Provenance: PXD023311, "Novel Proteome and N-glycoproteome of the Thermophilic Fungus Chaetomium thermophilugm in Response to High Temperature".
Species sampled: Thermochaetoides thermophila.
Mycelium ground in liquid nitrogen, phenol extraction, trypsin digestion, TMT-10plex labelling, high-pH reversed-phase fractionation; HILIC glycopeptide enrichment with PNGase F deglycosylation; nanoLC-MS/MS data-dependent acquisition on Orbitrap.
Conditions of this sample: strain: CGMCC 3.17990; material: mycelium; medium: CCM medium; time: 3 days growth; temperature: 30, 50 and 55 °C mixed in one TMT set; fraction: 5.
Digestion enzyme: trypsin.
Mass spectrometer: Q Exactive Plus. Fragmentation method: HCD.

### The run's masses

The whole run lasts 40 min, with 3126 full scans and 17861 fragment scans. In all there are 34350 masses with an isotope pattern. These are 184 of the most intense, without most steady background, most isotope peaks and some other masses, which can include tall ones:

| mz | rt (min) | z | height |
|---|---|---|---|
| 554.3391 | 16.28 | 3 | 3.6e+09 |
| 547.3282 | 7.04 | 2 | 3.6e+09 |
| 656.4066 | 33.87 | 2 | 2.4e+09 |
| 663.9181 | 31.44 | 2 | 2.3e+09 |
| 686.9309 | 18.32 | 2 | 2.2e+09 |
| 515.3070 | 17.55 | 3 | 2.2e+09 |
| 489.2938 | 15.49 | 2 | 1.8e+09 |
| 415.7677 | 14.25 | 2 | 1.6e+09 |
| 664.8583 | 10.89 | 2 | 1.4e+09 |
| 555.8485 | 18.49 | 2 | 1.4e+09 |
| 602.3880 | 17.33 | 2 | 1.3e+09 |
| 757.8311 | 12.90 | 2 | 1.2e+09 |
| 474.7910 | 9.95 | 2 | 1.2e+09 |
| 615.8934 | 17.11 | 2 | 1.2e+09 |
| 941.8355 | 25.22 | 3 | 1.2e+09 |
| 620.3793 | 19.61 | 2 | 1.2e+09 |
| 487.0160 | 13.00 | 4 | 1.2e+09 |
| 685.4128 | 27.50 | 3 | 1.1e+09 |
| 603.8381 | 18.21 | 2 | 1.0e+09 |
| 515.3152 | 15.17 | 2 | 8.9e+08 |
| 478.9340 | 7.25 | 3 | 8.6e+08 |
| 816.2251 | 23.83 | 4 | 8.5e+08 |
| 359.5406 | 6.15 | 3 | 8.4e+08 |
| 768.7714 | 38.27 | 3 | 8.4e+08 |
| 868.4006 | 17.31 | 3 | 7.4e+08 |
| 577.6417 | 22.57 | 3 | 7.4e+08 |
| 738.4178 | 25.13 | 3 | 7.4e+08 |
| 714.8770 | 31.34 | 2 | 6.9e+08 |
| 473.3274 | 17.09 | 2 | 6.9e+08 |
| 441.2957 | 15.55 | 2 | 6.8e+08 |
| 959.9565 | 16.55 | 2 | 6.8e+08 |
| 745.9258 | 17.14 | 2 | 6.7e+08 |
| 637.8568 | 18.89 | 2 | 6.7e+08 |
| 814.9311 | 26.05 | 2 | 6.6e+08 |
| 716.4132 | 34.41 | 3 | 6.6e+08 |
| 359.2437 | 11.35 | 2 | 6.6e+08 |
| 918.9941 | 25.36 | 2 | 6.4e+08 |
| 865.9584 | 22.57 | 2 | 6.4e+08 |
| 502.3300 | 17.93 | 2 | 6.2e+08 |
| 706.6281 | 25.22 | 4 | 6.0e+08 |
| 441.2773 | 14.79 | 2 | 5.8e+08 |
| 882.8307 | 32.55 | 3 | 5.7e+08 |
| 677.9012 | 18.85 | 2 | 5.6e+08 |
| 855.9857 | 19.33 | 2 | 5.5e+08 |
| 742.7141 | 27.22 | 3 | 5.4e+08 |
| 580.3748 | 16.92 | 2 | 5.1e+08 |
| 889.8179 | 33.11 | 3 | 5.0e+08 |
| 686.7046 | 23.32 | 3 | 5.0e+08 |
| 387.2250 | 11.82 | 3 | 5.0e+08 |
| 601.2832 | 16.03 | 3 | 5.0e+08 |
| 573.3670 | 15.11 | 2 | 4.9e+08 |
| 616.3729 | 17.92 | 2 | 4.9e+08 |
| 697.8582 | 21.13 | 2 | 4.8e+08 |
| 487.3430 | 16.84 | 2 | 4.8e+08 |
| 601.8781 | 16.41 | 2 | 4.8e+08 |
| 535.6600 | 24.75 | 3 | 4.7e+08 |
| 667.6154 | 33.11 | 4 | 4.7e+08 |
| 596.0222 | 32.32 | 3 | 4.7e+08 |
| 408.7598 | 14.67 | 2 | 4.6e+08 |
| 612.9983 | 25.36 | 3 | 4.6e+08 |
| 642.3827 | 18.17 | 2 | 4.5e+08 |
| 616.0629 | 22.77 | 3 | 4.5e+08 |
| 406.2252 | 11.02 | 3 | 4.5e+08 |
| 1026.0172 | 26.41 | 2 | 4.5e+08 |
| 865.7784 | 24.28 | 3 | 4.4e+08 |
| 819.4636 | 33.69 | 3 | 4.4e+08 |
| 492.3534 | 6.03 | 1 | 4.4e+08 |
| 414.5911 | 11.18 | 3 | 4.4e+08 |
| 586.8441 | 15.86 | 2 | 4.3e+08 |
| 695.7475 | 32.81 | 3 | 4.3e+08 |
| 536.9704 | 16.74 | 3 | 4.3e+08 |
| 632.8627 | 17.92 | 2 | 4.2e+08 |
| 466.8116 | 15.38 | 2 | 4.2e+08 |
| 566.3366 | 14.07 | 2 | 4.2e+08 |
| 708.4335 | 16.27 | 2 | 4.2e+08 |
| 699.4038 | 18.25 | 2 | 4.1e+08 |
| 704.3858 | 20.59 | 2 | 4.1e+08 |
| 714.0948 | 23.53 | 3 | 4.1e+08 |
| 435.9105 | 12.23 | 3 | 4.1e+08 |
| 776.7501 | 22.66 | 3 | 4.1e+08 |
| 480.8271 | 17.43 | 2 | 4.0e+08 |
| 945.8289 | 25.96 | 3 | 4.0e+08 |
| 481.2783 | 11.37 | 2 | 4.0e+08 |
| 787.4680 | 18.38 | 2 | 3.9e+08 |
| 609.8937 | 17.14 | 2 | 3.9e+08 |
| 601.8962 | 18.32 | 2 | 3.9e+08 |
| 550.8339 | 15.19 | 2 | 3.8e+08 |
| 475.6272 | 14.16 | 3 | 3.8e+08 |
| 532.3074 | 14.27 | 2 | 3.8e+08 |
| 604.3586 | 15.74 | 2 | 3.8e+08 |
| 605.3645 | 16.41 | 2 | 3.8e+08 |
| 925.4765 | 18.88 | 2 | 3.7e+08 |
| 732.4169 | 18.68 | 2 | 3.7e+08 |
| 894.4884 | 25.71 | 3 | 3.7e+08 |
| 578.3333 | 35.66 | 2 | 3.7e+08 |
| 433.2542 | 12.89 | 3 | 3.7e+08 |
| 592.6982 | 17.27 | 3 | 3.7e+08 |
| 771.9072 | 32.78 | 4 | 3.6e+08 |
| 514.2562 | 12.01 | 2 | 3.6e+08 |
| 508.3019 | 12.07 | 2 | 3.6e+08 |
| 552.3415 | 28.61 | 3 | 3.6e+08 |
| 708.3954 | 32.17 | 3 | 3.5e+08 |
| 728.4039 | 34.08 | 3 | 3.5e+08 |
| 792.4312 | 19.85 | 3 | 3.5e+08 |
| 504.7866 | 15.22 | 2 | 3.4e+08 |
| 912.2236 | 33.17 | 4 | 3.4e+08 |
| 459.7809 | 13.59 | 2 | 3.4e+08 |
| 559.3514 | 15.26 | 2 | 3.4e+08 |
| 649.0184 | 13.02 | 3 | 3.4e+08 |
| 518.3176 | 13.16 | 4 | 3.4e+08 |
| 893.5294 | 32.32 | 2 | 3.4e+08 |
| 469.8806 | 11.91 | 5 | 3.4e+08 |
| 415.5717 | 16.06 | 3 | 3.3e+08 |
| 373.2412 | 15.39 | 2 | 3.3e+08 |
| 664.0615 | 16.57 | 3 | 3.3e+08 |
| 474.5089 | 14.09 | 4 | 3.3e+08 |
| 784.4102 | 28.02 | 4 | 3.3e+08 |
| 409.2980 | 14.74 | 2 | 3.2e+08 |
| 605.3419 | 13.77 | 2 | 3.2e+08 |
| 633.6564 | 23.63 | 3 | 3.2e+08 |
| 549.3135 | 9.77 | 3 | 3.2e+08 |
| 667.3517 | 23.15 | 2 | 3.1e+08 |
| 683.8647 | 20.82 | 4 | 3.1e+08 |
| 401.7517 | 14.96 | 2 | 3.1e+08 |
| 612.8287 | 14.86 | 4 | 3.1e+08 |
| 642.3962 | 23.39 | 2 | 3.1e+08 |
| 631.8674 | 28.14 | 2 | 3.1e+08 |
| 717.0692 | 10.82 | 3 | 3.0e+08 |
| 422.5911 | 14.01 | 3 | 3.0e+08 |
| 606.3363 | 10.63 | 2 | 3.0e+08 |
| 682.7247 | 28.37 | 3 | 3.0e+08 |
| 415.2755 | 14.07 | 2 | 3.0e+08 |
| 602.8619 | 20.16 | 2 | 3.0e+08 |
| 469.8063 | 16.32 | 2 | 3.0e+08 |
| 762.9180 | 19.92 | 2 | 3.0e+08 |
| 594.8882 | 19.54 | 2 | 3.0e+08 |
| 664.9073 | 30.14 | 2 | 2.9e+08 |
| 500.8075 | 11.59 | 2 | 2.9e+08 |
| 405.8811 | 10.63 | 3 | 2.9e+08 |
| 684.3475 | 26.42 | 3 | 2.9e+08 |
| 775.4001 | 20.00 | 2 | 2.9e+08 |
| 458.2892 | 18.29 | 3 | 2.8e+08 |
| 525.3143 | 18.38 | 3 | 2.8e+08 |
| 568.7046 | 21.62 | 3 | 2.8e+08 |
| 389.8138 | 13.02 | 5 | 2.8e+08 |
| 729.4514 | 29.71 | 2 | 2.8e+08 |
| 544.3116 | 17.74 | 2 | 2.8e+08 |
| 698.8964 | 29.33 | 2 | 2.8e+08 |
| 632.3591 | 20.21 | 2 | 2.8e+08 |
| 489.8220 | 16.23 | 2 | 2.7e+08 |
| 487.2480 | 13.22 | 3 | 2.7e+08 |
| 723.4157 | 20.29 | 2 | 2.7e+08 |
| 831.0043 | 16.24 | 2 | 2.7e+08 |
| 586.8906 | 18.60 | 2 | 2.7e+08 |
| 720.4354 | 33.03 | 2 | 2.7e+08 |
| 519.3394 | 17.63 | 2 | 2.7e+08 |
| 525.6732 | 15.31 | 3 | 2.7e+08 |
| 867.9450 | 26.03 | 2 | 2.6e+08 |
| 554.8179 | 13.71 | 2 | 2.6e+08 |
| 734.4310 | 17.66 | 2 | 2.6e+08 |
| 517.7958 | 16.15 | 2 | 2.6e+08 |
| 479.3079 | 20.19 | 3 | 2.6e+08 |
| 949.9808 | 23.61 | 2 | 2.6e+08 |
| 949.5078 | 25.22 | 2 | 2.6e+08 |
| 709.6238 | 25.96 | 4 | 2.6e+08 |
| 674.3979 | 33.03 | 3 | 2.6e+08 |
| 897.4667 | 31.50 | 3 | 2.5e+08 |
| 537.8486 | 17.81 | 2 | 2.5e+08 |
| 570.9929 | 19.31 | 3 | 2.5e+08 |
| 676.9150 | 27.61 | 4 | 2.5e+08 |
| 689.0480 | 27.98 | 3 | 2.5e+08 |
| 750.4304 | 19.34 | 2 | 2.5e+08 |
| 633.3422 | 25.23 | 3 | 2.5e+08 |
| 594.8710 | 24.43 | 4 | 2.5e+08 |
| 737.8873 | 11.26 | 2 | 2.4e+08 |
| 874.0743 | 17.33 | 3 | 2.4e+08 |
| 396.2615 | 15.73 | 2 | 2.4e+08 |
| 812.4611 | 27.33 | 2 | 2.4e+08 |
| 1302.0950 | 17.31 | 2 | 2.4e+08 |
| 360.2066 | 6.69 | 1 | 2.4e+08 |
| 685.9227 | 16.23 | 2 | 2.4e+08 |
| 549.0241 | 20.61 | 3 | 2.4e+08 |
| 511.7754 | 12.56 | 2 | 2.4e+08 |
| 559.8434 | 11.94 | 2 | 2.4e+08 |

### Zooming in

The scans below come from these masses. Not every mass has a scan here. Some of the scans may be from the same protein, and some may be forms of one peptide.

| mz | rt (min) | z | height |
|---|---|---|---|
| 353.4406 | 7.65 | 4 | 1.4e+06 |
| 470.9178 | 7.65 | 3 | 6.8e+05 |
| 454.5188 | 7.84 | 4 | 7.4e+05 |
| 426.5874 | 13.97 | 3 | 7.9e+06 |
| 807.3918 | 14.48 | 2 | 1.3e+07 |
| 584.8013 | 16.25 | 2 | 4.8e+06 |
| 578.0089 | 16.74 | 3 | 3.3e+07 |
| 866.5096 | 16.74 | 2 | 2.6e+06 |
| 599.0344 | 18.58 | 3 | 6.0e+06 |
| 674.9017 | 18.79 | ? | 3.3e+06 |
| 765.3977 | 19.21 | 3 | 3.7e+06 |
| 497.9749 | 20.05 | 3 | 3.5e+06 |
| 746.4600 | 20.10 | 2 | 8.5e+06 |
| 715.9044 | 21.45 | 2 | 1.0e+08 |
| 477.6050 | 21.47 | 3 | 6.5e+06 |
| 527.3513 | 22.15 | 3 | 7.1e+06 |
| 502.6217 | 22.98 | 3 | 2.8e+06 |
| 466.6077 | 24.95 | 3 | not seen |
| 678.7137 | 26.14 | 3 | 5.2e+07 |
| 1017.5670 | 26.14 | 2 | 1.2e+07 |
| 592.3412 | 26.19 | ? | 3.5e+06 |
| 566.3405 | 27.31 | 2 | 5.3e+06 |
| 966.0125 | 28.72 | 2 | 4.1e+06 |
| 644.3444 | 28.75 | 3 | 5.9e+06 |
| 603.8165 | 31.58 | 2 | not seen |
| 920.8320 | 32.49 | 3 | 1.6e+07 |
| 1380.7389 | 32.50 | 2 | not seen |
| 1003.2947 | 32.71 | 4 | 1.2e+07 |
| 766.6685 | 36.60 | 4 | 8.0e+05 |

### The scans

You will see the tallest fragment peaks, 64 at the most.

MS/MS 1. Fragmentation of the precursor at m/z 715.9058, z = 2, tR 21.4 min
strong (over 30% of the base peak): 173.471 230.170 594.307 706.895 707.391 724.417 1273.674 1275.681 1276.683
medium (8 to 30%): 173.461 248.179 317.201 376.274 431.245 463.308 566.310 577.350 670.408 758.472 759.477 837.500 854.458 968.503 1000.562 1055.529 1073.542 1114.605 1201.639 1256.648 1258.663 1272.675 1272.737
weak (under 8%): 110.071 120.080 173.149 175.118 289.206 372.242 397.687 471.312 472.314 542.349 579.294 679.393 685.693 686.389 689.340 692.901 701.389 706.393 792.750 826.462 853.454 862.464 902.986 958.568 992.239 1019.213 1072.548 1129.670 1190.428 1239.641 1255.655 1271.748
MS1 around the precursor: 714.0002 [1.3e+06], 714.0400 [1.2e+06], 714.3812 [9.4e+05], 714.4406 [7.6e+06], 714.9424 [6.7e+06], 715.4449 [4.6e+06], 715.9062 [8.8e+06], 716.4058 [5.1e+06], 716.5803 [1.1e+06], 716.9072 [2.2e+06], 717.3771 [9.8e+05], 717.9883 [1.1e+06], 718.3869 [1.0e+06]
Peptide candidates:
  [TMT6plex]-SNYLFNSK[TMT6plex] (confidence 0.99)
From: NADH-ubiquinone oxidoreductase 78 kDa subunit, mitochondrial (CTHT_0005960, G0RYA1, Chaetomium thermophilum)
What each peak is: 120.08 [Imm-F] | 230.17 [tag ion] | 289.21 [a1+] | 317.20 [b1+] | 376.27 [y1+] | 431.25 [b2+] | 463.31 [y2+] | 566.31 [a3+] | 577.35 [y3+] | 594.31 [b3+] | 679.39 [a4+] | 706.90 [prec-H2O++] | 707.39 [b4+] | 724.42 [y4+] | 826.46 [a5+] | 837.50 [y5+] | 854.46 [b5+] | 968.50 [b6+] | 1000.56 [y6+] | 1055.53 [b7+] | 1114.61 [y7+]
Likely interfering peptide: [TMT6plex]-AAVAQPWVK[TMT6plex] [z=2] - 372.24 [b2+] | 471.31 [b3+] | 542.35 [b4+] | 670.41 [b5+] | 758.47 [y4+]

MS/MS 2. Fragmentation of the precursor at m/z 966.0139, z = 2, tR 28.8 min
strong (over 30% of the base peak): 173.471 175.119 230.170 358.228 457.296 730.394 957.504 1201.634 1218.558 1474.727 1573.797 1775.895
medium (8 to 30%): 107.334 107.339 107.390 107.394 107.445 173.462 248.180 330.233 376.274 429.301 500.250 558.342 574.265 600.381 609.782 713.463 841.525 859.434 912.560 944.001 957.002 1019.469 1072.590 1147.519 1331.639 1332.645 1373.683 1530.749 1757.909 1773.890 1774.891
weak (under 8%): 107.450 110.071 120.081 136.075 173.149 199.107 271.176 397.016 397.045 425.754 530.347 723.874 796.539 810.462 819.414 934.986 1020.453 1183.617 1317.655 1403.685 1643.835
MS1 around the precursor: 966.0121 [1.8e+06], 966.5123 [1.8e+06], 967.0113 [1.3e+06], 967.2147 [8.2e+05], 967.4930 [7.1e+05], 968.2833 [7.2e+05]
Peptide candidates:
  [TMT6plex]-QVTGDEC[Carbamidomethyl]AGAIAQLLR (confidence 0.99)
From: Translation initiation factor eIF2B subunit beta (CTHT_0063470, G0SEE6, Chaetomium thermophilum)
What each peak is: 175.12 [y1+] | 230.17 [tag ion] | 271.18 [y2-NH3+] | 330.23 [a1+] | 358.23 [b1+] | 429.30 [a2+] | 457.30 [b2+] | 530.35 [a3+] | 558.34 [b3+] | 600.38 [y5+] | 713.46 [y6+] | 730.39 [b5+] | 841.53 [y8+] | 859.43 [b6+] | 912.56 [y9+] | 957.00 [prec-H2O++] | 957.50 [prec-NH3++] | 1019.47 [b7+] | 1072.59 [y10+] | 1147.52 [b9+] | 1183.62 [y11-H2O+] | 1201.63 [y11+] | 1218.56 [b10+] | 1331.64 [b11+] | 1332.65 [b11+ isotope] | 1373.68 [y13+] | 1474.73 [y14+] | 1530.75 [b13+] | 1573.80 [y15+] | 1643.84 [b14+]

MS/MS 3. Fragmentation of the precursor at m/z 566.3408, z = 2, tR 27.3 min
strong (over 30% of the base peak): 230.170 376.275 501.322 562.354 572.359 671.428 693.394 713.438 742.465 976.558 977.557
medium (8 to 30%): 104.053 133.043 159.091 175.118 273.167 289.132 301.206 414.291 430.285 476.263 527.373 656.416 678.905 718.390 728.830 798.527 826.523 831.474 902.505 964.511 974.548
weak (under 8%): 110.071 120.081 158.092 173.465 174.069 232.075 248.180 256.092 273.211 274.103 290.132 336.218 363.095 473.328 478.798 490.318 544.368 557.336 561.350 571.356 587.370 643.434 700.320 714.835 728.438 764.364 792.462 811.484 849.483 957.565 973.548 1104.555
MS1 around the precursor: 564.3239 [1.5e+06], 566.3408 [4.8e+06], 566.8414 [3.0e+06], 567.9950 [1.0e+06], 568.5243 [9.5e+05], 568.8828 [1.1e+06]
Peptide candidates:
  [TMT6plex]-AILEGIMR (confidence 0.99)
From: UROS (Uroporphyrinogen-III cosynthetase)-like protein (CTHT_0048480, G0SB09, Chaetomium thermophilum)
What each peak is: 104.05 [Imm-M] | 158.09 [y1-NH3+] | 175.12 [y1+] | 230.17 [tag ion] | 273.21 [a1+] | 289.13 [y2-NH3+] | 301.21 [b1+] | 414.29 [b2+] | 476.26 [y4+] | 527.37 [b3+] | 557.34 [prec-H2O++] | 656.42 [b4+] | 713.44 [b5+] | 718.39 [y6+] | 798.53 [a6+] | 826.52 [b6+] | 831.47 [y7+] | 957.57 [b7+]

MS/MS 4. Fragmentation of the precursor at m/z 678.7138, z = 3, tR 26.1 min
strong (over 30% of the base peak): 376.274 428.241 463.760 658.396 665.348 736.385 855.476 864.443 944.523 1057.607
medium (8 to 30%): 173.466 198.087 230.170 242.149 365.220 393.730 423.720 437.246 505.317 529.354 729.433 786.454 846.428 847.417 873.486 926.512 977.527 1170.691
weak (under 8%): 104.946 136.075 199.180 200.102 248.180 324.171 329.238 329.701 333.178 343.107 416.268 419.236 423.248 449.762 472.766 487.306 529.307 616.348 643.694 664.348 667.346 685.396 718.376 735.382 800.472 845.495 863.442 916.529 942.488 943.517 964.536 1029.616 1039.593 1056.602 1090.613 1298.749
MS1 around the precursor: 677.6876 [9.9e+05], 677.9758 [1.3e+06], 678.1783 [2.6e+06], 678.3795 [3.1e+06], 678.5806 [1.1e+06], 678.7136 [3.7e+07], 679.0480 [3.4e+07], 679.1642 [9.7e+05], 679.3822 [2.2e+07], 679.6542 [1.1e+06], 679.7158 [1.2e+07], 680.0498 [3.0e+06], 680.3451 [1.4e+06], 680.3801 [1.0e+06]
Peptide candidates:
  [TMT6plex]-VSIEAGSALIQAC[Carbamidomethyl]EK[TMT6plex] (confidence 0.99)
From: NADH-ubiquinone oxidoreductase 78 kDa subunit, mitochondrial (CTHT_0005960, G0RYA1, Chaetomium thermophilum)
What each peak is: 200.10 [internal-QA] | 230.17 [tag ion] | 242.15 [internal-IQ] | 324.17 [y3-H2O++] | 329.24 [b1+] | 333.18 [y3++] | 376.27 [y1+] | 416.27 [b2+] | 423.72 [y5-H2O++] | 487.31 [y2-H2O+] | 505.32 [y2+] | 529.35 [b3+] | 658.40 [b4+] | 665.35 [y3+] | 718.38 [y4-H2O+] | 729.43 [b5+] | 736.39 [y4+] | 786.45 [b6+] | 845.50 [a7+] | 846.43 [y5-H2O+] | 847.42 [y5-NH3+] | 855.48 [b7-H2O+] | 864.44 [y5+] | 873.49 [b7+] | 916.53 [a8+] | 926.51 [b8-H2O+] | 944.52 [b8+] | 977.53 [y6+] | 1029.62 [a9+] | 1039.59 [b9-H2O+] | 1057.61 [b9+] | 1090.61 [y7+] | 1170.69 [b10+] | 1298.75 [b11+]

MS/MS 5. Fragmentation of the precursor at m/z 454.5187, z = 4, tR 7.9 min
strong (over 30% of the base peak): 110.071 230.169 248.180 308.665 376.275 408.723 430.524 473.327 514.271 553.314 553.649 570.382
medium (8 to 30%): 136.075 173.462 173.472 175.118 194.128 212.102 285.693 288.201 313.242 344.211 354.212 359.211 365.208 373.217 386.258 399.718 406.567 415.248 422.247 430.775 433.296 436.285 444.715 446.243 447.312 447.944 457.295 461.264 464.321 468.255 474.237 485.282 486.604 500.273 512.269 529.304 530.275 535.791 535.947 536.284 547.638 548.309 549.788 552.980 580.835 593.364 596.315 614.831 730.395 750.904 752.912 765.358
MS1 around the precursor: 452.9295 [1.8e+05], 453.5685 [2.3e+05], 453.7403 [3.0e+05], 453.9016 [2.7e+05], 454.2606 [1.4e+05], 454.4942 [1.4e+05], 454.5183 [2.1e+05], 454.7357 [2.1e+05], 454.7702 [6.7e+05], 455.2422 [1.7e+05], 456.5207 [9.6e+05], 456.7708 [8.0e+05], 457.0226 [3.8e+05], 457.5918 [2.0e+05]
Peptide candidates:
  [TMT6plex]-EDREEK[TMT6plex]PPK[TMT6plex] (confidence 0.99)
From: RNA helicase (CTHT_0035640, G0S700, Chaetomium thermophilum)
What each peak is: 230.17 [tag ion] | 285.69 [y3++] | 359.21 [b1+] | 376.28 [y1+] | 444.72 [b5++] | 446.24 [a2+] | 447.94 [y7+++] | 464.32 [y4++] | 473.33 [y2+] | 474.24 [b2+] | 570.38 [y3+] | 593.36 [y6++] | 614.83 [b6-NH3++]

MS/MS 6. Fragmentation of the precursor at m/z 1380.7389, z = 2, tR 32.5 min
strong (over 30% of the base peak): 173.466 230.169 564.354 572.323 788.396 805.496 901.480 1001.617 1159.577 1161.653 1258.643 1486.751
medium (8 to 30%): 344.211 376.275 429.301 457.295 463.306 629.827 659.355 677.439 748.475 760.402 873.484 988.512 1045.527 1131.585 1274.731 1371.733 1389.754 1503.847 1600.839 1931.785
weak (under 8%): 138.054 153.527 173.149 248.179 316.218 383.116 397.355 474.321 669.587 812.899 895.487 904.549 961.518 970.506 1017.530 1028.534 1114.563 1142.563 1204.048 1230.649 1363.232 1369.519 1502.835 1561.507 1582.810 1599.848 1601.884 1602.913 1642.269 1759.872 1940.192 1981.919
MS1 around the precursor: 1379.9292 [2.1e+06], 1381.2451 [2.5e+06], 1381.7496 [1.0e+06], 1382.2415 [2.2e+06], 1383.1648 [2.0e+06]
Peptide candidates:
  [TMT6plex]-NLDSELSGNVIDLC[Carbamidomethyl]PVGALTSK[TMT6plex] (confidence 0.99)
From: NADH-ubiquinone oxidoreductase 78 kDa subunit, mitochondrial (CTHT_0005960, G0RYA1, Chaetomium thermophilum)
What each peak is: 230.17 [tag ion] | 316.22 [a1+] | 344.21 [b1+] | 376.28 [y1+] | 429.30 [a2+] | 457.30 [b2+] | 463.31 [y2+] | 564.35 [y3+] | 572.32 [b3+] | 659.36 [b4+] | 677.44 [y4+] | 748.48 [y5+] | 760.40 [a5+] | 788.40 [b5+] | 805.50 [y6+] | 873.48 [a6+] | 901.48 [b6+] | 970.51 [b7-H2O+] | 988.51 [b7+] | 1001.62 [y8+] | 1045.53 [b8+] | 1131.59 [a9+] | 1159.58 [b9+] | 1161.65 [y9+] | 1230.65 [a10+] | 1258.64 [b10+] | 1274.73 [y10+] | 1371.73 [b11+] | 1389.75 [y11+] | 1486.75 [b12+] | 1502.84 [y12+] | 1503.85 [y12+ isotope] | 1582.81 [b13-NH3+] | 1599.85 [b13+] | 1600.84 [b13+ isotope] | 1759.87 [b14+]

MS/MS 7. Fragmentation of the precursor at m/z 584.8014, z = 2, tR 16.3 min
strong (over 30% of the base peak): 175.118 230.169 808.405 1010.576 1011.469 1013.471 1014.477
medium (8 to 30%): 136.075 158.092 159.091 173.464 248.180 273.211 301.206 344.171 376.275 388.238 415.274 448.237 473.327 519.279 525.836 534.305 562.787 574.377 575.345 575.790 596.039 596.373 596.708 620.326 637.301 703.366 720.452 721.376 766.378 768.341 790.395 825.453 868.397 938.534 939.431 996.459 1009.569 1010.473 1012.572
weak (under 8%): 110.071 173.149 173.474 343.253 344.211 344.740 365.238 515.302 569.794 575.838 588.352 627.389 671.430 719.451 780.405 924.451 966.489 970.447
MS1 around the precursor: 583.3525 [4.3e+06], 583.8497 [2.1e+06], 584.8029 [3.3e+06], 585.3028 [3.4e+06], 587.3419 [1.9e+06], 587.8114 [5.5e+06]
Peptide candidates:
  [TMT6plex]-ASMTTSWR (confidence 0.99)
From: AB hydrolase-1 domain-containing protein (CTHT_0007740, G0RYS6, Chaetomium thermophilum)
What each peak is: 158.09 [y1-NH3+] | 159.09 [Imm-W] | 175.12 [y1+] | 230.17 [tag ion] | 273.21 [a1+] | 301.21 [b1+] | 344.17 [y2-NH3+] | 388.24 [b2+] | 519.28 [b3+] | 575.79 [prec-H2O++] | 620.33 [b4+] | 703.37 [b5-H2O+] | 721.38 [b5+] | 780.41 [a6+] | 790.40 [b6-H2O+] | 808.41 [b6+] | 868.40 [y7+]

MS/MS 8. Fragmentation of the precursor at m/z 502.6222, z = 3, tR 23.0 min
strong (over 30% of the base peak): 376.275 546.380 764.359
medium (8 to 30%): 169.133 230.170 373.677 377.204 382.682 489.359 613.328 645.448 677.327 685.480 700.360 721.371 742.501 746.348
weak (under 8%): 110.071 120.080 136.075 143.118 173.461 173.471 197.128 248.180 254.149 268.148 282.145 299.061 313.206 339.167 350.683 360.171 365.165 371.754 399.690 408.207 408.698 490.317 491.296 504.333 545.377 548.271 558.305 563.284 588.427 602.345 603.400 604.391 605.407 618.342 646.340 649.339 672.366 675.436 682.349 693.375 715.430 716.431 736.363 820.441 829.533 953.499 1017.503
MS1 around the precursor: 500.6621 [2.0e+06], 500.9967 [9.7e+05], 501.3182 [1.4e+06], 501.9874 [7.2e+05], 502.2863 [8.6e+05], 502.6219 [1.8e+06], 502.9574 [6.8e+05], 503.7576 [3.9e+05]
Peptide candidates:
  [TMT6plex]-M[Oxidation]WNSPVGLK[TMT6plex] (confidence 0.99)
From: Mitochondrial pyruvate carrier (CTHT_0014330, G0S1P4, Chaetomium thermophilum)
What each peak is: 169.13 [internal-PV-CO] | 197.13 [internal-PV] | 230.17 [tag ion] | 254.15 [internal-PVG] | 371.75 [y5++] | 376.28 [y1+] | 377.20 [b1+] | 489.36 [y2+] | 546.38 [y3+] | 563.28 [b2+] | 613.33 [b3-CH4SO+] | 645.45 [y4+] | 677.33 [b3+] | 700.36 [b4-CH4SO+] | 736.36 [a4+] | 742.50 [y5+] | 746.35 [b4-H2O+] | 764.36 [b4+] | 829.53 [y6+] | 953.50 [b7-CH4SO+] | 1017.50 [b7+]

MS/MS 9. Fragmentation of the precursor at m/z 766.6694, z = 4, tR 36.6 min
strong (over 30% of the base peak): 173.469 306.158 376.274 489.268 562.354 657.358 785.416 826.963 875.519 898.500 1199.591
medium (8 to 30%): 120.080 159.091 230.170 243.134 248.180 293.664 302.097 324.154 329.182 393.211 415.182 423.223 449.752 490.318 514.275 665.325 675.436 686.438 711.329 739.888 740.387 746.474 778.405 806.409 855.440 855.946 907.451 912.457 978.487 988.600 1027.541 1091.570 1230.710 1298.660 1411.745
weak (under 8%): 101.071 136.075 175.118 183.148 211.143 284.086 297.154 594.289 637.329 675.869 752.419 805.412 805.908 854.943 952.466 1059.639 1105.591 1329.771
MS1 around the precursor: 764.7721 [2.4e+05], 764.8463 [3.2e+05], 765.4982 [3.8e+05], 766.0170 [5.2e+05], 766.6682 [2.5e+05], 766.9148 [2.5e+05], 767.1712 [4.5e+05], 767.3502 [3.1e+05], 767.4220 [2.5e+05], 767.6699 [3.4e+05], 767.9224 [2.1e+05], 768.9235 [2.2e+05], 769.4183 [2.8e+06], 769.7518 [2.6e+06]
Peptide candidates: none found

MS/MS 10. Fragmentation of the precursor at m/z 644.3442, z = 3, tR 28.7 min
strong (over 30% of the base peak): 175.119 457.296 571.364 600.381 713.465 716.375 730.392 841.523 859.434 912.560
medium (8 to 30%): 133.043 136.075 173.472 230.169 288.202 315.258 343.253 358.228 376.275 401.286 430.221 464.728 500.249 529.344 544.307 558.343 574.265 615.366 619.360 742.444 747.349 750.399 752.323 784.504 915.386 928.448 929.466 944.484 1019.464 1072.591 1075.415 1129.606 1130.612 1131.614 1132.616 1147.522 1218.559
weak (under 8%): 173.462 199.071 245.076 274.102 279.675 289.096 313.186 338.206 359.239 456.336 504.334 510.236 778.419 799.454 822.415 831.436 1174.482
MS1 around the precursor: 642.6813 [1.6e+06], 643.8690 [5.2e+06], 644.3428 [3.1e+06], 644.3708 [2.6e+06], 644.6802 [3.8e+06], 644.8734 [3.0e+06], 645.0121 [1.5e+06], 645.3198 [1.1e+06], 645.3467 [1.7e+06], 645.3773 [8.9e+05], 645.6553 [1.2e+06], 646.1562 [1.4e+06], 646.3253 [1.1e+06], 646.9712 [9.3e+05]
The same neutral mass as scan 2, at another charge and at about the same time. The peaks in common include scan 2's b9+, b10+, y1+, y5+, y6+, y8+, y9+ and y10+.
Peptide candidates:
  [TMT6plex]-QVTGDEC[Carbamidomethyl]AGAIAQLLR (confidence 0.99)
From: Translation initiation factor eIF2B subunit beta (CTHT_0063470, G0SEE6, Chaetomium thermophilum)
What each peak is: 133.04 [Imm-C(cam)] | 175.12 [y1+] | 230.17 [tag ion] | 245.08 [internal-DE] | 274.10 [internal-TGD] | 288.20 [y2+] | 289.10 [internal-C[Carbamidomethyl]AG] | 313.19 [internal-IAQ] | 358.23 [b1+] | 401.29 [y3+] | 457.30 [b2+] | 529.34 [y4+] | 558.34 [b3+] | 600.38 [y5+] | 615.37 [b4+] | 713.47 [y6+] | 730.39 [b5+] | 784.50 [y7+] | 831.44 [a6+] | 841.52 [y8+] | 859.43 [b6+] | 912.56 [y9+] | 1019.46 [b7+] | 1072.59 [y10+] | 1147.52 [b9+] | 1218.56 [b10+]
Likely interfering peptide: [TMT6plex]-IIDPMELAR [z=2] - 359.24 [y3+] | 456.34 [b2+] | 571.36 [b3+] | 716.38 [y6+] | 799.45 [b5+] | 944.48 [y8+]

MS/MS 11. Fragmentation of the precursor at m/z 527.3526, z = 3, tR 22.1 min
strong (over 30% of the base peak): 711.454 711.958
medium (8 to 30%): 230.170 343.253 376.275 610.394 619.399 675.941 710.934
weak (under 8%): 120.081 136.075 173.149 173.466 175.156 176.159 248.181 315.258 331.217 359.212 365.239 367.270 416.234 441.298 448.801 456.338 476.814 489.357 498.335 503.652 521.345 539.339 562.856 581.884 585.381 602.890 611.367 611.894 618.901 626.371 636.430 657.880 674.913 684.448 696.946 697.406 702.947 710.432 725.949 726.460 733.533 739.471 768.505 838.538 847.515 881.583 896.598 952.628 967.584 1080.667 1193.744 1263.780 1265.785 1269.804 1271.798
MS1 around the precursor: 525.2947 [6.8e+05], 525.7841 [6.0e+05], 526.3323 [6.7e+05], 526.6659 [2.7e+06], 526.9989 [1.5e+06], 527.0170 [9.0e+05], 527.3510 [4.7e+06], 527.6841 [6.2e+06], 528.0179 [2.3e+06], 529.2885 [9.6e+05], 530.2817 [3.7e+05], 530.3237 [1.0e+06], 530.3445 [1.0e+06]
Peptide candidates:
  [TMT6plex]-LLEVYK[TMT6plex]K[TMT6plex] (confidence 0.99)
From: Aspartokinase (CTHT_0067780, G0SGW2, Chaetomium thermophilum)
What each peak is: 136.08 [Imm-Y] | 230.17 [tag ion] | 315.26 [a1+] | 343.25 [b1+] | 367.27 [y2++] | 376.28 [y1+] | 448.80 [y3++] | 456.34 [b2+] | 498.34 [y4++] | 521.35 [prec-H2O+++] | 562.86 [y5++] | 585.38 [b3+] | 602.89 [b6++] | 610.39 [y6-H2O++] | 619.40 [y6++] | 684.45 [b4+] | 733.53 [y2+] | 847.52 [b5+] | 896.60 [y3+]

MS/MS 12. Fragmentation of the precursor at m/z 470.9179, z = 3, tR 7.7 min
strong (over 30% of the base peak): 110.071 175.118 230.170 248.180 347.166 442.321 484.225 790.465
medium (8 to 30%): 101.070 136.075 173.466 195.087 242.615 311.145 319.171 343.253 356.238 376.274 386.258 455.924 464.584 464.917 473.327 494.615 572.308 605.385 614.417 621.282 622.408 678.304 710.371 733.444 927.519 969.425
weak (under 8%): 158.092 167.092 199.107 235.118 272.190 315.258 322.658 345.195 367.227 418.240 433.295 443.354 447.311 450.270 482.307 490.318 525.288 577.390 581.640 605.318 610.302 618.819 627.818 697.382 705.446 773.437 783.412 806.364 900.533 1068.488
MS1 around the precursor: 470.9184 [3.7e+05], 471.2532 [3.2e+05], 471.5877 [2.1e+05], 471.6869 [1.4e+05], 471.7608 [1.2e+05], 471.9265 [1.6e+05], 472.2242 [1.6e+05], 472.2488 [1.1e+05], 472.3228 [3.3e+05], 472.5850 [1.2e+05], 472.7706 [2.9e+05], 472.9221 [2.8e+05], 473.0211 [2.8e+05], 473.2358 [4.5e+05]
Peptide candidates:
  [TMT6plex]-IVYQGHHGDR (confidence 0.99)
From: NADH-ubiquinone oxidoreductase 78 kDa subunit, mitochondrial (CTHT_0005960, G0RYA1, Chaetomium thermophilum)
What each peak is: 101.07 [Imm-Q] | 110.07 [Imm-H] | 136.08 [Imm-Y] | 158.09 [y1-NH3+] | 167.09 [internal-GH-CO] | 175.12 [y1+] | 195.09 [internal-GH] | 230.17 [tag ion] | 242.62 [y4++] | 311.15 [y5++] | 315.26 [a1+] | 343.25 [b1+] | 347.17 [y3+] | 442.32 [b2+] | 464.92 [prec-H2O+++] | 484.23 [y4+] | 577.39 [a3+] | 605.39 [b3+] | 610.30 [b9-NH3++] | 618.82 [b9++] | 621.28 [y5+] | 678.30 [y6+] | 705.45 [a4+] | 733.44 [b4+] | 773.44 [b5-NH3+] | 790.47 [b5+] | 806.36 [y7+] | 927.52 [b6+] | 969.43 [y8+] | 1068.49 [y9+]

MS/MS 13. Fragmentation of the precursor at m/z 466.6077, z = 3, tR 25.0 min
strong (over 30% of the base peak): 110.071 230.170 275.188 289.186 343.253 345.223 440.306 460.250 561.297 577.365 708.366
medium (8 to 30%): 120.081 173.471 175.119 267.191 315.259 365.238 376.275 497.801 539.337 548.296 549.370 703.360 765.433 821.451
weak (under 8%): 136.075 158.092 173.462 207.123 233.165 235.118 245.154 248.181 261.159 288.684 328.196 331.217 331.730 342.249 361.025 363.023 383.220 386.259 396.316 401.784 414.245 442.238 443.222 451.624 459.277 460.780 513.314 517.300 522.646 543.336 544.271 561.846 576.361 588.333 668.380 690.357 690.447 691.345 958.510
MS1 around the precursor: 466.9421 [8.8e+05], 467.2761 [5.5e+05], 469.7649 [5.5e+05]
Peptide candidates:
  [TMT6plex]-LPHIFTN[Deamidated]GLR (confidence 0.99)
From: AB hydrolase-1 domain-containing protein (CTHT_0007740, G0RYS6, Chaetomium thermophilum)
What each peak is: 110.07 [Imm-H] | 120.08 [Imm-F] | 158.09 [y1-NH3+] | 175.12 [y1+] | 207.12 [internal-PH-CO] | 230.17 [tag ion] | 233.17 [internal-IF-CO] | 235.12 [internal-PH] | 261.16 [internal-IF] | 289.19 [b3++] | 315.26 [a1+] | 328.20 [y3-NH3+] | 343.25 [b1+] | 345.22 [y3+] | 440.31 [b2+] | 442.24 [y4-H2O+] | 443.22 [y4-NH3+] | 460.25 [y4+] | 460.78 [b6-H2O++] | 544.27 [y5-NH3+] | 549.37 [a3+] | 561.30 [y5+] | 577.37 [b3+] | 690.36 [y6-H2O+] | 690.45 [b4+] | 691.35 [y6-NH3+] | 708.37 [y6+] | 821.45 [y7+] | 958.51 [y8+]

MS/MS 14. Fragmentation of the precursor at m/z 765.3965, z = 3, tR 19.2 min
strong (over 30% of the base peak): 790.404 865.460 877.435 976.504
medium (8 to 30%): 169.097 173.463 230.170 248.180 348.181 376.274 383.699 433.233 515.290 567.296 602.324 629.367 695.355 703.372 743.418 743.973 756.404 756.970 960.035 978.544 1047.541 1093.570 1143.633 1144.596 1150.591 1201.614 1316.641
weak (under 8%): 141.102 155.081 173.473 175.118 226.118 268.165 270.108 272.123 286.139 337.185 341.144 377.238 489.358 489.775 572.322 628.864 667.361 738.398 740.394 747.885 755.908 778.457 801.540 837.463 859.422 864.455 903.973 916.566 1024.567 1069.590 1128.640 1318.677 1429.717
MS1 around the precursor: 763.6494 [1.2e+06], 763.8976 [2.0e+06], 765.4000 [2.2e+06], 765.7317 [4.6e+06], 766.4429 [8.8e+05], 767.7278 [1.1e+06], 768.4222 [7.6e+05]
Peptide candidates:
  [TMT6plex]-SSYQAVIN[Deamidated]GPAVSSTSPTAAR (confidence 0.99)
From: Putative actin binding protein (CTHT_0059400, G0SER2, Chaetomium thermophilum)
What each peak is: 141.10 [internal-PA-CO] | 155.08 [internal-GP] | 169.10 [internal-PA] | 175.12 [y1+] | 226.12 [internal-GPA] | 230.17 [tag ion] | 268.17 [internal-PAV] | 270.11 [internal-N[Deamidated]GP] | 286.14 [internal-IN[Deamidated]G] | 341.14 [internal-N[Deamidated]GPA] | 515.29 [y5+] | 567.30 [b3+] | 602.32 [y6+] | 667.36 [a4+] | 695.36 [b4+] | 703.37 [y7+] | 790.40 [y8+] | 837.46 [a6+] | 859.42 [y9-H2O+] | 864.46 [y18++] | 865.46 [b6+] | 877.44 [y9+] | 976.50 [y10+] | 978.54 [b7+] | 1047.54 [y11+] | 1093.57 [b8+] | 1144.60 [y12+] | 1150.59 [b9+] | 1201.61 [y13+] | 1316.64 [y14+] | 1318.68 [b11+] | 1429.72 [y15+]

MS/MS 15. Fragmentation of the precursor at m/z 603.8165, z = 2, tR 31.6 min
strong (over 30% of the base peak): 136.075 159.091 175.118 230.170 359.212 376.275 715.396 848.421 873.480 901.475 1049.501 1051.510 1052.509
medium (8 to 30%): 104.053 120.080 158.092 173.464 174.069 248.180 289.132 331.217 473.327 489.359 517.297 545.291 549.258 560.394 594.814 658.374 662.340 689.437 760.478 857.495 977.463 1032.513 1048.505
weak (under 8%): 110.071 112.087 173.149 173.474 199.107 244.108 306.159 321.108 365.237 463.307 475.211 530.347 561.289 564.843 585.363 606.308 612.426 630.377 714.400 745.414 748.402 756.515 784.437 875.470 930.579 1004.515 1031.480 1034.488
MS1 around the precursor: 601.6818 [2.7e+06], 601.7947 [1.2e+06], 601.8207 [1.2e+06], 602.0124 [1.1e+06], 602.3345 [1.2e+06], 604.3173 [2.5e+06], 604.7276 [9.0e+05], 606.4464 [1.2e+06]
Peptide candidates:
  [TMT6plex]-EWLGWMR (confidence 0.99)
From: Alpha-methylacyl-CoA racemase-like protein (CTHT_0061800, G0SFE9, Chaetomium thermophilum)
What each peak is: 104.05 [Imm-M] | 112.09 [Imm-R-NH3] | 158.09 [y1-NH3+] | 159.09 [Imm-W] | 175.12 [y1+] | 230.17 [tag ion] | 244.11 [internal-GW] | 289.13 [y2-NH3+] | 306.16 [y2+] | 331.22 [a1+] | 359.21 [b1+] | 475.21 [y3-NH3+] | 517.30 [a2+] | 545.29 [b2+] | 549.26 [y4+] | 594.81 [prec-H2O++] | 630.38 [a3+] | 658.37 [b3+] | 662.34 [y5+] | 715.40 [b4+] | 848.42 [y6+] | 873.48 [a5+] | 901.48 [b5+] | 1004.52 [a6+] | 1032.51 [b6+]

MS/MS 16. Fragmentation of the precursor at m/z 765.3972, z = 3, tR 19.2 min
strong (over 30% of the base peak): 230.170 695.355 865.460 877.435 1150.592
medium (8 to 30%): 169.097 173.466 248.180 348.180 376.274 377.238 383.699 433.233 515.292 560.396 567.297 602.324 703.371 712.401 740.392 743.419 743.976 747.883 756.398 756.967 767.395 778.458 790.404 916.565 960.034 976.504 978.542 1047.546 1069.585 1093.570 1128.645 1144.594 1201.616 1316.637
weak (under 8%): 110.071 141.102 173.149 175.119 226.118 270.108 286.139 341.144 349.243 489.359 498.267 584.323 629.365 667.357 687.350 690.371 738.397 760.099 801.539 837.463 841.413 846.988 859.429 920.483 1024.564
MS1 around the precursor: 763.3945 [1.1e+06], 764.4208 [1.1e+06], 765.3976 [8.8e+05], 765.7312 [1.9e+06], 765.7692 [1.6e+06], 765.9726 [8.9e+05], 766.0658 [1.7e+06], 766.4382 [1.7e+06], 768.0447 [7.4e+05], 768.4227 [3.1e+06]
Same precursor as scan 14 and at about the same time. Shared peaks include scan 14's y7+, y8+, y9+, y10+, y11+, y12+, y13+ and y14+.
Peptide candidates:
  [TMT6plex]-SSYQAVIN[Deamidated]GPAVSSTSPTAAR (confidence 0.99)
From: Putative actin binding protein (CTHT_0059400, G0SER2, Chaetomium thermophilum)
What each peak is: 141.10 [internal-PA-CO] | 169.10 [internal-PA] | 175.12 [y1+] | 226.12 [internal-GPA] | 230.17 [tag ion] | 270.11 [internal-N[Deamidated]GP] | 286.14 [internal-IN[Deamidated]G] | 341.14 [internal-N[Deamidated]GPA] | 498.27 [y5-NH3+] | 515.29 [y5+] | 567.30 [b3+] | 602.32 [y6+] | 667.36 [a4+] | 695.36 [b4+] | 703.37 [y7+] | 790.40 [y8+] | 837.46 [a6+] | 859.43 [y9-H2O+] | 865.46 [b6+] | 877.44 [y9+] | 976.50 [y10+] | 978.54 [b7+] | 1047.55 [y11+] | 1093.57 [b8+] | 1144.59 [y12+] | 1150.59 [b9+] | 1201.62 [y13+] | 1316.64 [y14+]

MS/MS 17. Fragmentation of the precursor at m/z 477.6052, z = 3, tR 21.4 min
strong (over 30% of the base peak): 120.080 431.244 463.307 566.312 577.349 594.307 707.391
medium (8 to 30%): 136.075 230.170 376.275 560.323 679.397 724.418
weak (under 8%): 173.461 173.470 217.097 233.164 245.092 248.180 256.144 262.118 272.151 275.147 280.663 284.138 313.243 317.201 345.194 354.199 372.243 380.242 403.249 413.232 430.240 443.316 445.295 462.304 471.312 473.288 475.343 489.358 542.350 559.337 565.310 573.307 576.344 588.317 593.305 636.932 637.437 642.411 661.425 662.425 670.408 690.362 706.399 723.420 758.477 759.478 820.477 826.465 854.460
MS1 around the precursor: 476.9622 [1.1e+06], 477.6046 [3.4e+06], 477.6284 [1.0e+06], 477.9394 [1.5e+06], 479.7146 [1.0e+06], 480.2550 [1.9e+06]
Same neutral mass as scan 1, in a different charge state and at about the same time. Shared peaks include scan 1's b2+, b3+, b4+, b5+, y1+, y2+, y3+ and y4+.
Peptide candidates:
  [TMT6plex]-SNYLFNSK[TMT6plex] (confidence 0.99)
From: NADH-ubiquinone oxidoreductase 78 kDa subunit, mitochondrial (CTHT_0005960, G0RYA1, Chaetomium thermophilum)
What each peak is: 120.08 [Imm-F] | 136.08 [Imm-Y] | 230.17 [tag ion] | 262.12 [internal-FN] | 280.66 [y3-NH3++] | 317.20 [b1+] | 354.20 [y4-NH3++] | 376.28 [y1+] | 403.25 [a2+] | 413.23 [b2-H2O+] | 431.24 [b2+] | 445.30 [y2-H2O+] | 463.31 [y2+] | 559.34 [y3-H2O+] | 560.32 [y3-NH3+] | 566.31 [a3+] | 577.35 [y3+] | 594.31 [b3+] | 679.40 [a4+] | 690.36 [b4-NH3+] | 707.39 [b4+] | 724.42 [y4+] | 820.48 [y5-NH3+] | 826.47 [a5+] | 854.46 [b5+]

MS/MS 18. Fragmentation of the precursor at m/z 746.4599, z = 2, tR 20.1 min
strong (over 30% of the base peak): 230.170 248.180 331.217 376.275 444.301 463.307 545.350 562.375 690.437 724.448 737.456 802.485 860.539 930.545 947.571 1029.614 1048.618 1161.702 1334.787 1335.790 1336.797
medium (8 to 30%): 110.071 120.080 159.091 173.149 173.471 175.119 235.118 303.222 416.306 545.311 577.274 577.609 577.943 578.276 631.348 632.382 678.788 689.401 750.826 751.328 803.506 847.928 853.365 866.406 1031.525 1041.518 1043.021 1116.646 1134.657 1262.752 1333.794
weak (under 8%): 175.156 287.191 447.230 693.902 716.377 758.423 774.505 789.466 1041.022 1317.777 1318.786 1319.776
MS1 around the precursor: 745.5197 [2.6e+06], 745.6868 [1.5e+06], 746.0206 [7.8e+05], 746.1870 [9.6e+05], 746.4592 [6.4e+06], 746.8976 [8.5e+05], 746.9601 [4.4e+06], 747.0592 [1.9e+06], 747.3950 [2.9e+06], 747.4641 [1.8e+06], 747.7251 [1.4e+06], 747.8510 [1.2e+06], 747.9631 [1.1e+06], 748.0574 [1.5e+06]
Peptide candidates:
  [TMT6plex]-TLTSGLQVSK[TMT6plex] (confidence 0.99)
From: Translation initiation factor eIF2B subunit beta (CTHT_0063470, G0SEE6, Chaetomium thermophilum)
What each peak is: 230.17 [tag ion] | 303.22 [a1+] | 331.22 [b1+] | 376.28 [y1+] | 416.31 [a2+] | 444.30 [b2+] | 463.31 [y2+] | 545.35 [b3+] | 562.38 [y3+] | 632.38 [b4+] | 689.40 [b5+] | 690.44 [y4+] | 737.46 [prec-H2O++] | 802.49 [b6+] | 860.54 [y6+] | 930.55 [b7+] | 947.57 [y7+] | 1029.61 [b8+] | 1048.62 [y8+] | 1116.65 [b9+] | 1161.70 [y9+]

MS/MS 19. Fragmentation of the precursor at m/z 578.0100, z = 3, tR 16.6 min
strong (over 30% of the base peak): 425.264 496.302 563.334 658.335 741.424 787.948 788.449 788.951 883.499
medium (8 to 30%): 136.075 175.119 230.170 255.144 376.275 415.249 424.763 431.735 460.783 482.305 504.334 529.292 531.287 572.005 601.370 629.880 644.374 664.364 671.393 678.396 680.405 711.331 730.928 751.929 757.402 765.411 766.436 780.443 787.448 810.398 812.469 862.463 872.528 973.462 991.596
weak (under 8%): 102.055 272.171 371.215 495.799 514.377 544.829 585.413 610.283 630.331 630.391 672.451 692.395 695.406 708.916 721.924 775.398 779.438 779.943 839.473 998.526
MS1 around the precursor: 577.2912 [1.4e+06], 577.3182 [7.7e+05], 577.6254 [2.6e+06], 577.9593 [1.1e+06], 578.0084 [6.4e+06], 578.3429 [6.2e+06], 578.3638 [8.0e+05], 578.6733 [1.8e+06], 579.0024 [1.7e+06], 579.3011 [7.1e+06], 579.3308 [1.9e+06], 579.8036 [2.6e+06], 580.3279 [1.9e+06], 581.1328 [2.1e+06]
Peptide candidates:
  [TMT6plex]-FK[TMT6plex]DAAPLGTTPR (confidence 0.99)
From: Putative actin binding protein (CTHT_0059400, G0SER2, Chaetomium thermophilum)
What each peak is: 175.12 [y1+] | 230.17 [tag ion] | 255.14 [y2-NH3+] | 272.17 [y2+] | 371.22 [y7++] | 425.26 [b3++] | 460.78 [b4++] | 496.30 [b5++] | 531.29 [y5+] | 544.83 [b6++] | 572.01 [prec-H2O+++] | 601.37 [b7++] | 629.88 [b8++] | 644.37 [y6+] | 671.39 [b9-H2O++] | 678.40 [y11++] | 680.41 [b9++] | 721.92 [b10-H2O++] | 730.93 [b10++] | 741.42 [y7+] | 812.47 [y8+] | 883.50 [y9+] | 991.60 [b5+] | 998.53 [y10+]

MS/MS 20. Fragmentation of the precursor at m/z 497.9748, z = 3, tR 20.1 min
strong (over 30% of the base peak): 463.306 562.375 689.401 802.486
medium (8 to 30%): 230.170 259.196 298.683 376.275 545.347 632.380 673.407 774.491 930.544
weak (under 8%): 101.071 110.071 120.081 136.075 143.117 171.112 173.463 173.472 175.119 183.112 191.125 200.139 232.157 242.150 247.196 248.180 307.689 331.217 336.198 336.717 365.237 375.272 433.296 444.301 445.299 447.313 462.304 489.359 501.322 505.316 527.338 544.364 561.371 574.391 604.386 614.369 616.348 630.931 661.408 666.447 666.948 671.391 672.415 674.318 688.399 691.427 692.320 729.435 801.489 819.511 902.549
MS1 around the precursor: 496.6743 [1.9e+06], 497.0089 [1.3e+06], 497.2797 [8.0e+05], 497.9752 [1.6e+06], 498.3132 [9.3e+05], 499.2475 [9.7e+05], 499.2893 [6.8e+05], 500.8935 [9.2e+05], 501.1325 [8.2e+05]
Same neutral mass as scan 18, at another charge and at about the same time. The peaks in common include that scan's b3+, b4+, b5+, b6+, b7+, y1+, y2+ and y3+.
Peptide candidates:
  [TMT6plex]-TLTSGLQVSK[TMT6plex] (confidence 0.99)
From: Translation initiation factor eIF2B subunit beta (CTHT_0063470, G0SEE6, Chaetomium thermophilum)
What each peak is: 101.07 [Imm-Q] | 143.12 [internal-GL-CO] | 171.11 [internal-GL] | 230.17 [tag ion] | 232.16 [y2++] | 242.15 [internal-LQ] | 331.22 [b1+] | 336.72 [y4-H2O++] | 376.28 [y1+] | 444.30 [b2+] | 445.30 [y2-H2O+] | 463.31 [y2+] | 527.34 [b3-H2O+] | 544.36 [y3-H2O+] | 545.35 [b3+] | 562.38 [y3+] | 604.39 [a4+] | 614.37 [b4-H2O+] | 632.38 [b4+] | 661.41 [a5+] | 671.39 [b5-H2O+] | 673.41 [y4-NH3+] | 689.40 [b5+] | 774.49 [a6+] | 802.49 [b6+] | 902.55 [a7+] | 930.54 [b7+]

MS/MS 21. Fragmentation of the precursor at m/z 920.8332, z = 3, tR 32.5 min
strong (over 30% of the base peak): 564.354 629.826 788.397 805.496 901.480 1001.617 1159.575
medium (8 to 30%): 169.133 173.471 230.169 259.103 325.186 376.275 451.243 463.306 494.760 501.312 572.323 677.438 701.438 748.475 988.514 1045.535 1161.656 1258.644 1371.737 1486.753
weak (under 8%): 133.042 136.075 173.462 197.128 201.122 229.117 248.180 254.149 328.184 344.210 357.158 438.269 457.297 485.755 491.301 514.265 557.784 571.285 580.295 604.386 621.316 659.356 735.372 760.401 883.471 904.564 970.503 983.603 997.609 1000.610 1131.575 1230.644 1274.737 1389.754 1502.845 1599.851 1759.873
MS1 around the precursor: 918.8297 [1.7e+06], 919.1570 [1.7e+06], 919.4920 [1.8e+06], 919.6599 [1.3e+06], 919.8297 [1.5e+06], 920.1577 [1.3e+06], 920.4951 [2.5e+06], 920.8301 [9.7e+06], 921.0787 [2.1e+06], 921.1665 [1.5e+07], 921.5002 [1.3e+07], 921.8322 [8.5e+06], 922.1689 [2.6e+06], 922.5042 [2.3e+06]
The same neutral mass as scan 6, at another charge and at about the same time. The peaks in common include that scan's y4+, y5+, y6+, y8+, y9+, y10+, y11+ and y12+.
Peptide candidates:
  [TMT6plex]-NLDSELSGNVIDLC[Carbamidomethyl]PVGALTSK[TMT6plex] (confidence 0.99)
From: NADH-ubiquinone oxidoreductase 78 kDa subunit, mitochondrial (CTHT_0005960, G0RYA1, Chaetomium thermophilum)
What each peak is: 133.04 [Imm-C(cam)] | 169.13 [internal-PV-CO] | 197.13 [internal-PV] | 201.12 [internal-LS] | 229.12 [internal-LD] | 230.17 [tag ion] | 254.15 [internal-PVG] | 259.10 [internal-SGN] | 325.19 [internal-PVGA] | 328.18 [internal-VID] | 344.21 [b1+] | 357.16 [internal-C[Carbamidomethyl]PV] | 376.28 [y1+] | 438.27 [internal-PVGAL] | 457.30 [b2+] | 463.31 [y2+] | 501.31 [y8++] | 564.35 [y3+] | 572.32 [b3+] | 659.36 [b4+] | 677.44 [y4+] | 748.48 [y5+] | 760.40 [a5+] | 788.40 [b5+] | 805.50 [y6+] | 883.47 [b6-H2O+] | 901.48 [b6+] | 904.56 [y7+] | 970.50 [b7-H2O+] | 983.60 [y8-H2O+] | 988.51 [b7+] | 1001.62 [y8+] | 1045.54 [b8+] | 1131.58 [a9+] | 1159.58 [b9+] | 1161.66 [y9+] | 1230.64 [a10+] | 1258.64 [b10+] | 1274.74 [y10+] | 1371.74 [b11+] | 1389.75 [y11+] | 1486.75 [b12+] | 1502.85 [y12+] | 1599.85 [b13+] | 1759.87 [b14+]

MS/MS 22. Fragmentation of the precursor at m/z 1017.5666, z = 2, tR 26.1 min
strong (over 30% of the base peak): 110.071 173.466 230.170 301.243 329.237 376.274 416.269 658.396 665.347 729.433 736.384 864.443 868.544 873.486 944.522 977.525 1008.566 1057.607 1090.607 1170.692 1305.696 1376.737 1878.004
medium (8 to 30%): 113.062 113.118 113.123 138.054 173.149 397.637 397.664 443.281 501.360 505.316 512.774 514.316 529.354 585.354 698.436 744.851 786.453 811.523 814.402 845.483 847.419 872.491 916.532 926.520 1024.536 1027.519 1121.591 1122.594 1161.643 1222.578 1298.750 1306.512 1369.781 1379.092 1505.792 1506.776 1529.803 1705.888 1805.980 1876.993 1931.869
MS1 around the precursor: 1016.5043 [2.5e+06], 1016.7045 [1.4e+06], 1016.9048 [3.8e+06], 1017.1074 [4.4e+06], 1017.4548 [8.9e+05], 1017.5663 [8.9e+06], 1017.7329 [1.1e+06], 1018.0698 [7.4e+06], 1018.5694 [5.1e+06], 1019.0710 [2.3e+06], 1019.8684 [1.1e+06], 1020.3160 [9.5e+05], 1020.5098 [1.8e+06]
The same neutral mass as scan 4, in a different charge state and at about the same time. Shared peaks include scan 4's b11+, y1+, y2+, y3+, y4+, y5+, y6+ and y7+.
Peptide candidates:
  [TMT6plex]-VSIEAGSALIQAC[Carbamidomethyl]EK[TMT6plex] (confidence 0.99)
From: NADH-ubiquinone oxidoreductase 78 kDa subunit, mitochondrial (CTHT_0005960, G0RYA1, Chaetomium thermophilum)
What each peak is: 230.17 [tag ion] | 301.24 [a1+] | 329.24 [b1+] | 376.27 [y1+] | 416.27 [b2+] | 501.36 [a3+] | 505.32 [y2+] | 529.35 [b3+] | 658.40 [b4+] | 665.35 [y3+] | 729.43 [b5+] | 736.38 [y4+] | 786.45 [b6+] | 847.42 [y5-NH3+] | 864.44 [y5+] | 873.49 [b7+] | 916.53 [a8+] | 926.52 [b8-H2O+] | 944.52 [b8+] | 977.53 [y6+] | 1008.57 [prec-H2O++] | 1057.61 [b9+] | 1090.61 [y7+] | 1161.64 [y8+] | 1170.69 [b10+] | 1298.75 [b11+] | 1305.70 [y10+] | 1369.78 [b12+] | 1376.74 [y11+] | 1529.80 [b13+] | 1705.89 [y14+]

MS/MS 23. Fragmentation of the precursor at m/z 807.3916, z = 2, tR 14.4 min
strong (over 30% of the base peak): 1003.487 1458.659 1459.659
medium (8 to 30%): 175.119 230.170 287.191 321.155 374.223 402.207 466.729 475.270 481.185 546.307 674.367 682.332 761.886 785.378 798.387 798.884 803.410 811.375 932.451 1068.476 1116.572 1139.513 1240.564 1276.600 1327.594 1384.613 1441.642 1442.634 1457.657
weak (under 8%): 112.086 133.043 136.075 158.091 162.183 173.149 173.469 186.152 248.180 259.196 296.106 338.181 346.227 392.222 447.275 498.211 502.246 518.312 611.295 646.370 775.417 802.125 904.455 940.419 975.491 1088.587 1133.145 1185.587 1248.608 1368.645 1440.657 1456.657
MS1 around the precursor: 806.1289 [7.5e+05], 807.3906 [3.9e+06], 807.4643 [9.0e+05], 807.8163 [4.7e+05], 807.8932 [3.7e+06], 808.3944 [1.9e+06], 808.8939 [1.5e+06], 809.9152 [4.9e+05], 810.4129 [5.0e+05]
Peptide candidates:
  [TMT6plex]-GSTAQEEALC[Carbamidomethyl]YR (confidence 0.99)
From: Microbial-type PARG catalytic domain-containing protein (CTHT_0039700, G0S4C6, Chaetomium thermophilum)
What each peak is: 112.09 [Imm-R-NH3] | 133.04 [Imm-C(cam)] | 136.08 [Imm-Y] | 158.09 [y1-NH3+] | 175.12 [y1+] | 230.17 [tag ion] | 259.20 [a1+] | 287.19 [b1+] | 321.16 [y2-NH3+] | 338.18 [y2+] | 346.23 [a2+] | 374.22 [b2+] | 447.28 [a3+] | 475.27 [b3+] | 481.19 [y3-NH3+] | 498.21 [y3+] | 518.31 [a4+] | 546.31 [b4+] | 611.30 [y4+] | 646.37 [a5+] | 674.37 [b5+] | 682.33 [y5+] | 775.42 [a6+] | 798.39 [prec-H2O++] | 798.88 [prec-NH3++] | 803.41 [b6+] | 811.38 [y6+] | 904.46 [a7+] | 932.45 [b7+] | 940.42 [y7+] | 975.49 [a8+] | 1003.49 [b8+] | 1068.48 [y8+] | 1116.57 [b9+] | 1139.51 [y9+] | 1240.56 [y10+] | 1248.61 [a10+] | 1276.60 [b10+] | 1327.59 [y11+]

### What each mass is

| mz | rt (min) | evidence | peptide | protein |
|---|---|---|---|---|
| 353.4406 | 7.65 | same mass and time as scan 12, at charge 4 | [TMT6plex]-IVYQGHHGDR | NADH-ubiquinone oxidoreductase 78 kDa subunit, mitochondrial (G0RYA1) |
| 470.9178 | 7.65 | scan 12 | [TMT6plex]-IVYQGHHGDR | NADH-ubiquinone oxidoreductase 78 kDa subunit, mitochondrial (G0RYA1) |
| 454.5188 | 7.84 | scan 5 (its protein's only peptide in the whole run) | [TMT6plex]-EDREEK[TMT6plex]PPK[TMT6plex] | RNA helicase (G0S700) (rests on one peptide) |
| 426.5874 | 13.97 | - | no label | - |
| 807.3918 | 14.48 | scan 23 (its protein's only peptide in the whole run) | [TMT6plex]-GSTAQEEALC[Carbamidomethyl]YR | Microbial-type PARG catalytic domain-containing protein (G0S4C6) (rests on one peptide) |
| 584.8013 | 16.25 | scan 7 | [TMT6plex]-ASMTTSWR | AB hydrolase-1 domain-containing protein (G0RYS6) |
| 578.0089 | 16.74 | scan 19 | [TMT6plex]-FK[TMT6plex]DAAPLGTTPR | Putative actin binding protein (G0SER2) |
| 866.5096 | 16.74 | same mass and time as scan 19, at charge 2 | [TMT6plex]-FK[TMT6plex]DAAPLGTTPR | Putative actin binding protein (G0SER2) |
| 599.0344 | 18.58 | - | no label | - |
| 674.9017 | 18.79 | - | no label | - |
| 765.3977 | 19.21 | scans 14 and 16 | [TMT6plex]-SSYQAVIN[Deamidated]GPAVSSTSPTAAR | Putative actin binding protein (G0SER2) |
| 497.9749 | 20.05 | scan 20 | [TMT6plex]-TLTSGLQVSK[TMT6plex] | Translation initiation factor eIF2B subunit beta (G0SEE6) |
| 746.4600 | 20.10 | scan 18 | [TMT6plex]-TLTSGLQVSK[TMT6plex] | Translation initiation factor eIF2B subunit beta (G0SEE6) |
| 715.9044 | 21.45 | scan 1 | [TMT6plex]-SNYLFNSK[TMT6plex] | NADH-ubiquinone oxidoreductase 78 kDa subunit, mitochondrial (G0RYA1) |
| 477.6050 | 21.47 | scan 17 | [TMT6plex]-SNYLFNSK[TMT6plex] | NADH-ubiquinone oxidoreductase 78 kDa subunit, mitochondrial (G0RYA1) |
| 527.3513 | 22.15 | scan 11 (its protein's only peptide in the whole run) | [TMT6plex]-LLEVYK[TMT6plex]K[TMT6plex] | Aspartokinase (G0SGW2) (rests on one peptide) |
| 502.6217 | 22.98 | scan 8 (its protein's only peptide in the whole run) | [TMT6plex]-M[Oxidation]WNSPVGLK[TMT6plex] | Mitochondrial pyruvate carrier (G0S1P4) (rests on one peptide) |
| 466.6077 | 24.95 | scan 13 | [TMT6plex]-LPHIFTN[Deamidated]GLR | AB hydrolase-1 domain-containing protein (G0RYS6) |
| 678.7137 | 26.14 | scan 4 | [TMT6plex]-VSIEAGSALIQAC[Carbamidomethyl]EK[TMT6plex] | NADH-ubiquinone oxidoreductase 78 kDa subunit, mitochondrial (G0RYA1) |
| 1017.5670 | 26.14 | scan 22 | [TMT6plex]-VSIEAGSALIQAC[Carbamidomethyl]EK[TMT6plex] | NADH-ubiquinone oxidoreductase 78 kDa subunit, mitochondrial (G0RYA1) |
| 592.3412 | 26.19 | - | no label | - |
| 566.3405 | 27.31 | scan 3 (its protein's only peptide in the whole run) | [TMT6plex]-AILEGIMR | UROS (Uroporphyrinogen-III cosynthetase)-like protein (G0SB09) (rests on one peptide) |
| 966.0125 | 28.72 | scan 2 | [TMT6plex]-QVTGDEC[Carbamidomethyl]AGAIAQLLR | Translation initiation factor eIF2B subunit beta (G0SEE6) |
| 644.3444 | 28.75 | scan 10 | [TMT6plex]-QVTGDEC[Carbamidomethyl]AGAIAQLLR | Translation initiation factor eIF2B subunit beta (G0SEE6) |
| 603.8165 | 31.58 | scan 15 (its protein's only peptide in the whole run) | [TMT6plex]-EWLGWMR | Alpha-methylacyl-CoA racemase-like protein (G0SFE9) (rests on one peptide) |
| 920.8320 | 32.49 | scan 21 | [TMT6plex]-NLDSELSGNVIDLC[Carbamidomethyl]PVGALTSK[TMT6plex] | NADH-ubiquinone oxidoreductase 78 kDa subunit, mitochondrial (G0RYA1) |
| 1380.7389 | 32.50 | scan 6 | [TMT6plex]-NLDSELSGNVIDLC[Carbamidomethyl]PVGALTSK[TMT6plex] | NADH-ubiquinone oxidoreductase 78 kDa subunit, mitochondrial (G0RYA1) |
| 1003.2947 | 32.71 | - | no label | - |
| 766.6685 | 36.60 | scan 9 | no label | - |

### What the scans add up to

- Scans 1, 4, 6, 12, 17, 21 and 22: 4 peptides of NADH-ubiquinone oxidoreductase 78 kDa subunit, mitochondrial (CTHT_0005960, G0RYA1, Chaetomium thermophilum). These scans cover residues 50-64, 225-246, 398-405 and 576-585 of its 750 residues.
- Scans 2, 10, 18 and 20: 2 peptides of Translation initiation factor eIF2B subunit beta (CTHT_0063470, G0SEE6, Chaetomium thermophilum). These scans cover residues 39-54 and 110-119 of its 388 residues.
- Scans 7 and 13: 2 peptides of AB hydrolase-1 domain-containing protein (CTHT_0007740, G0RYS6, Chaetomium thermophilum). These scans cover residues 39-48 and 204-211 of its 542 residues.
- Scans 14, 16 and 19: 2 peptides of Putative actin binding protein (CTHT_0059400, G0SER2, Chaetomium thermophilum). These scans cover residues 15-35 and 484-495 of its 789 residues.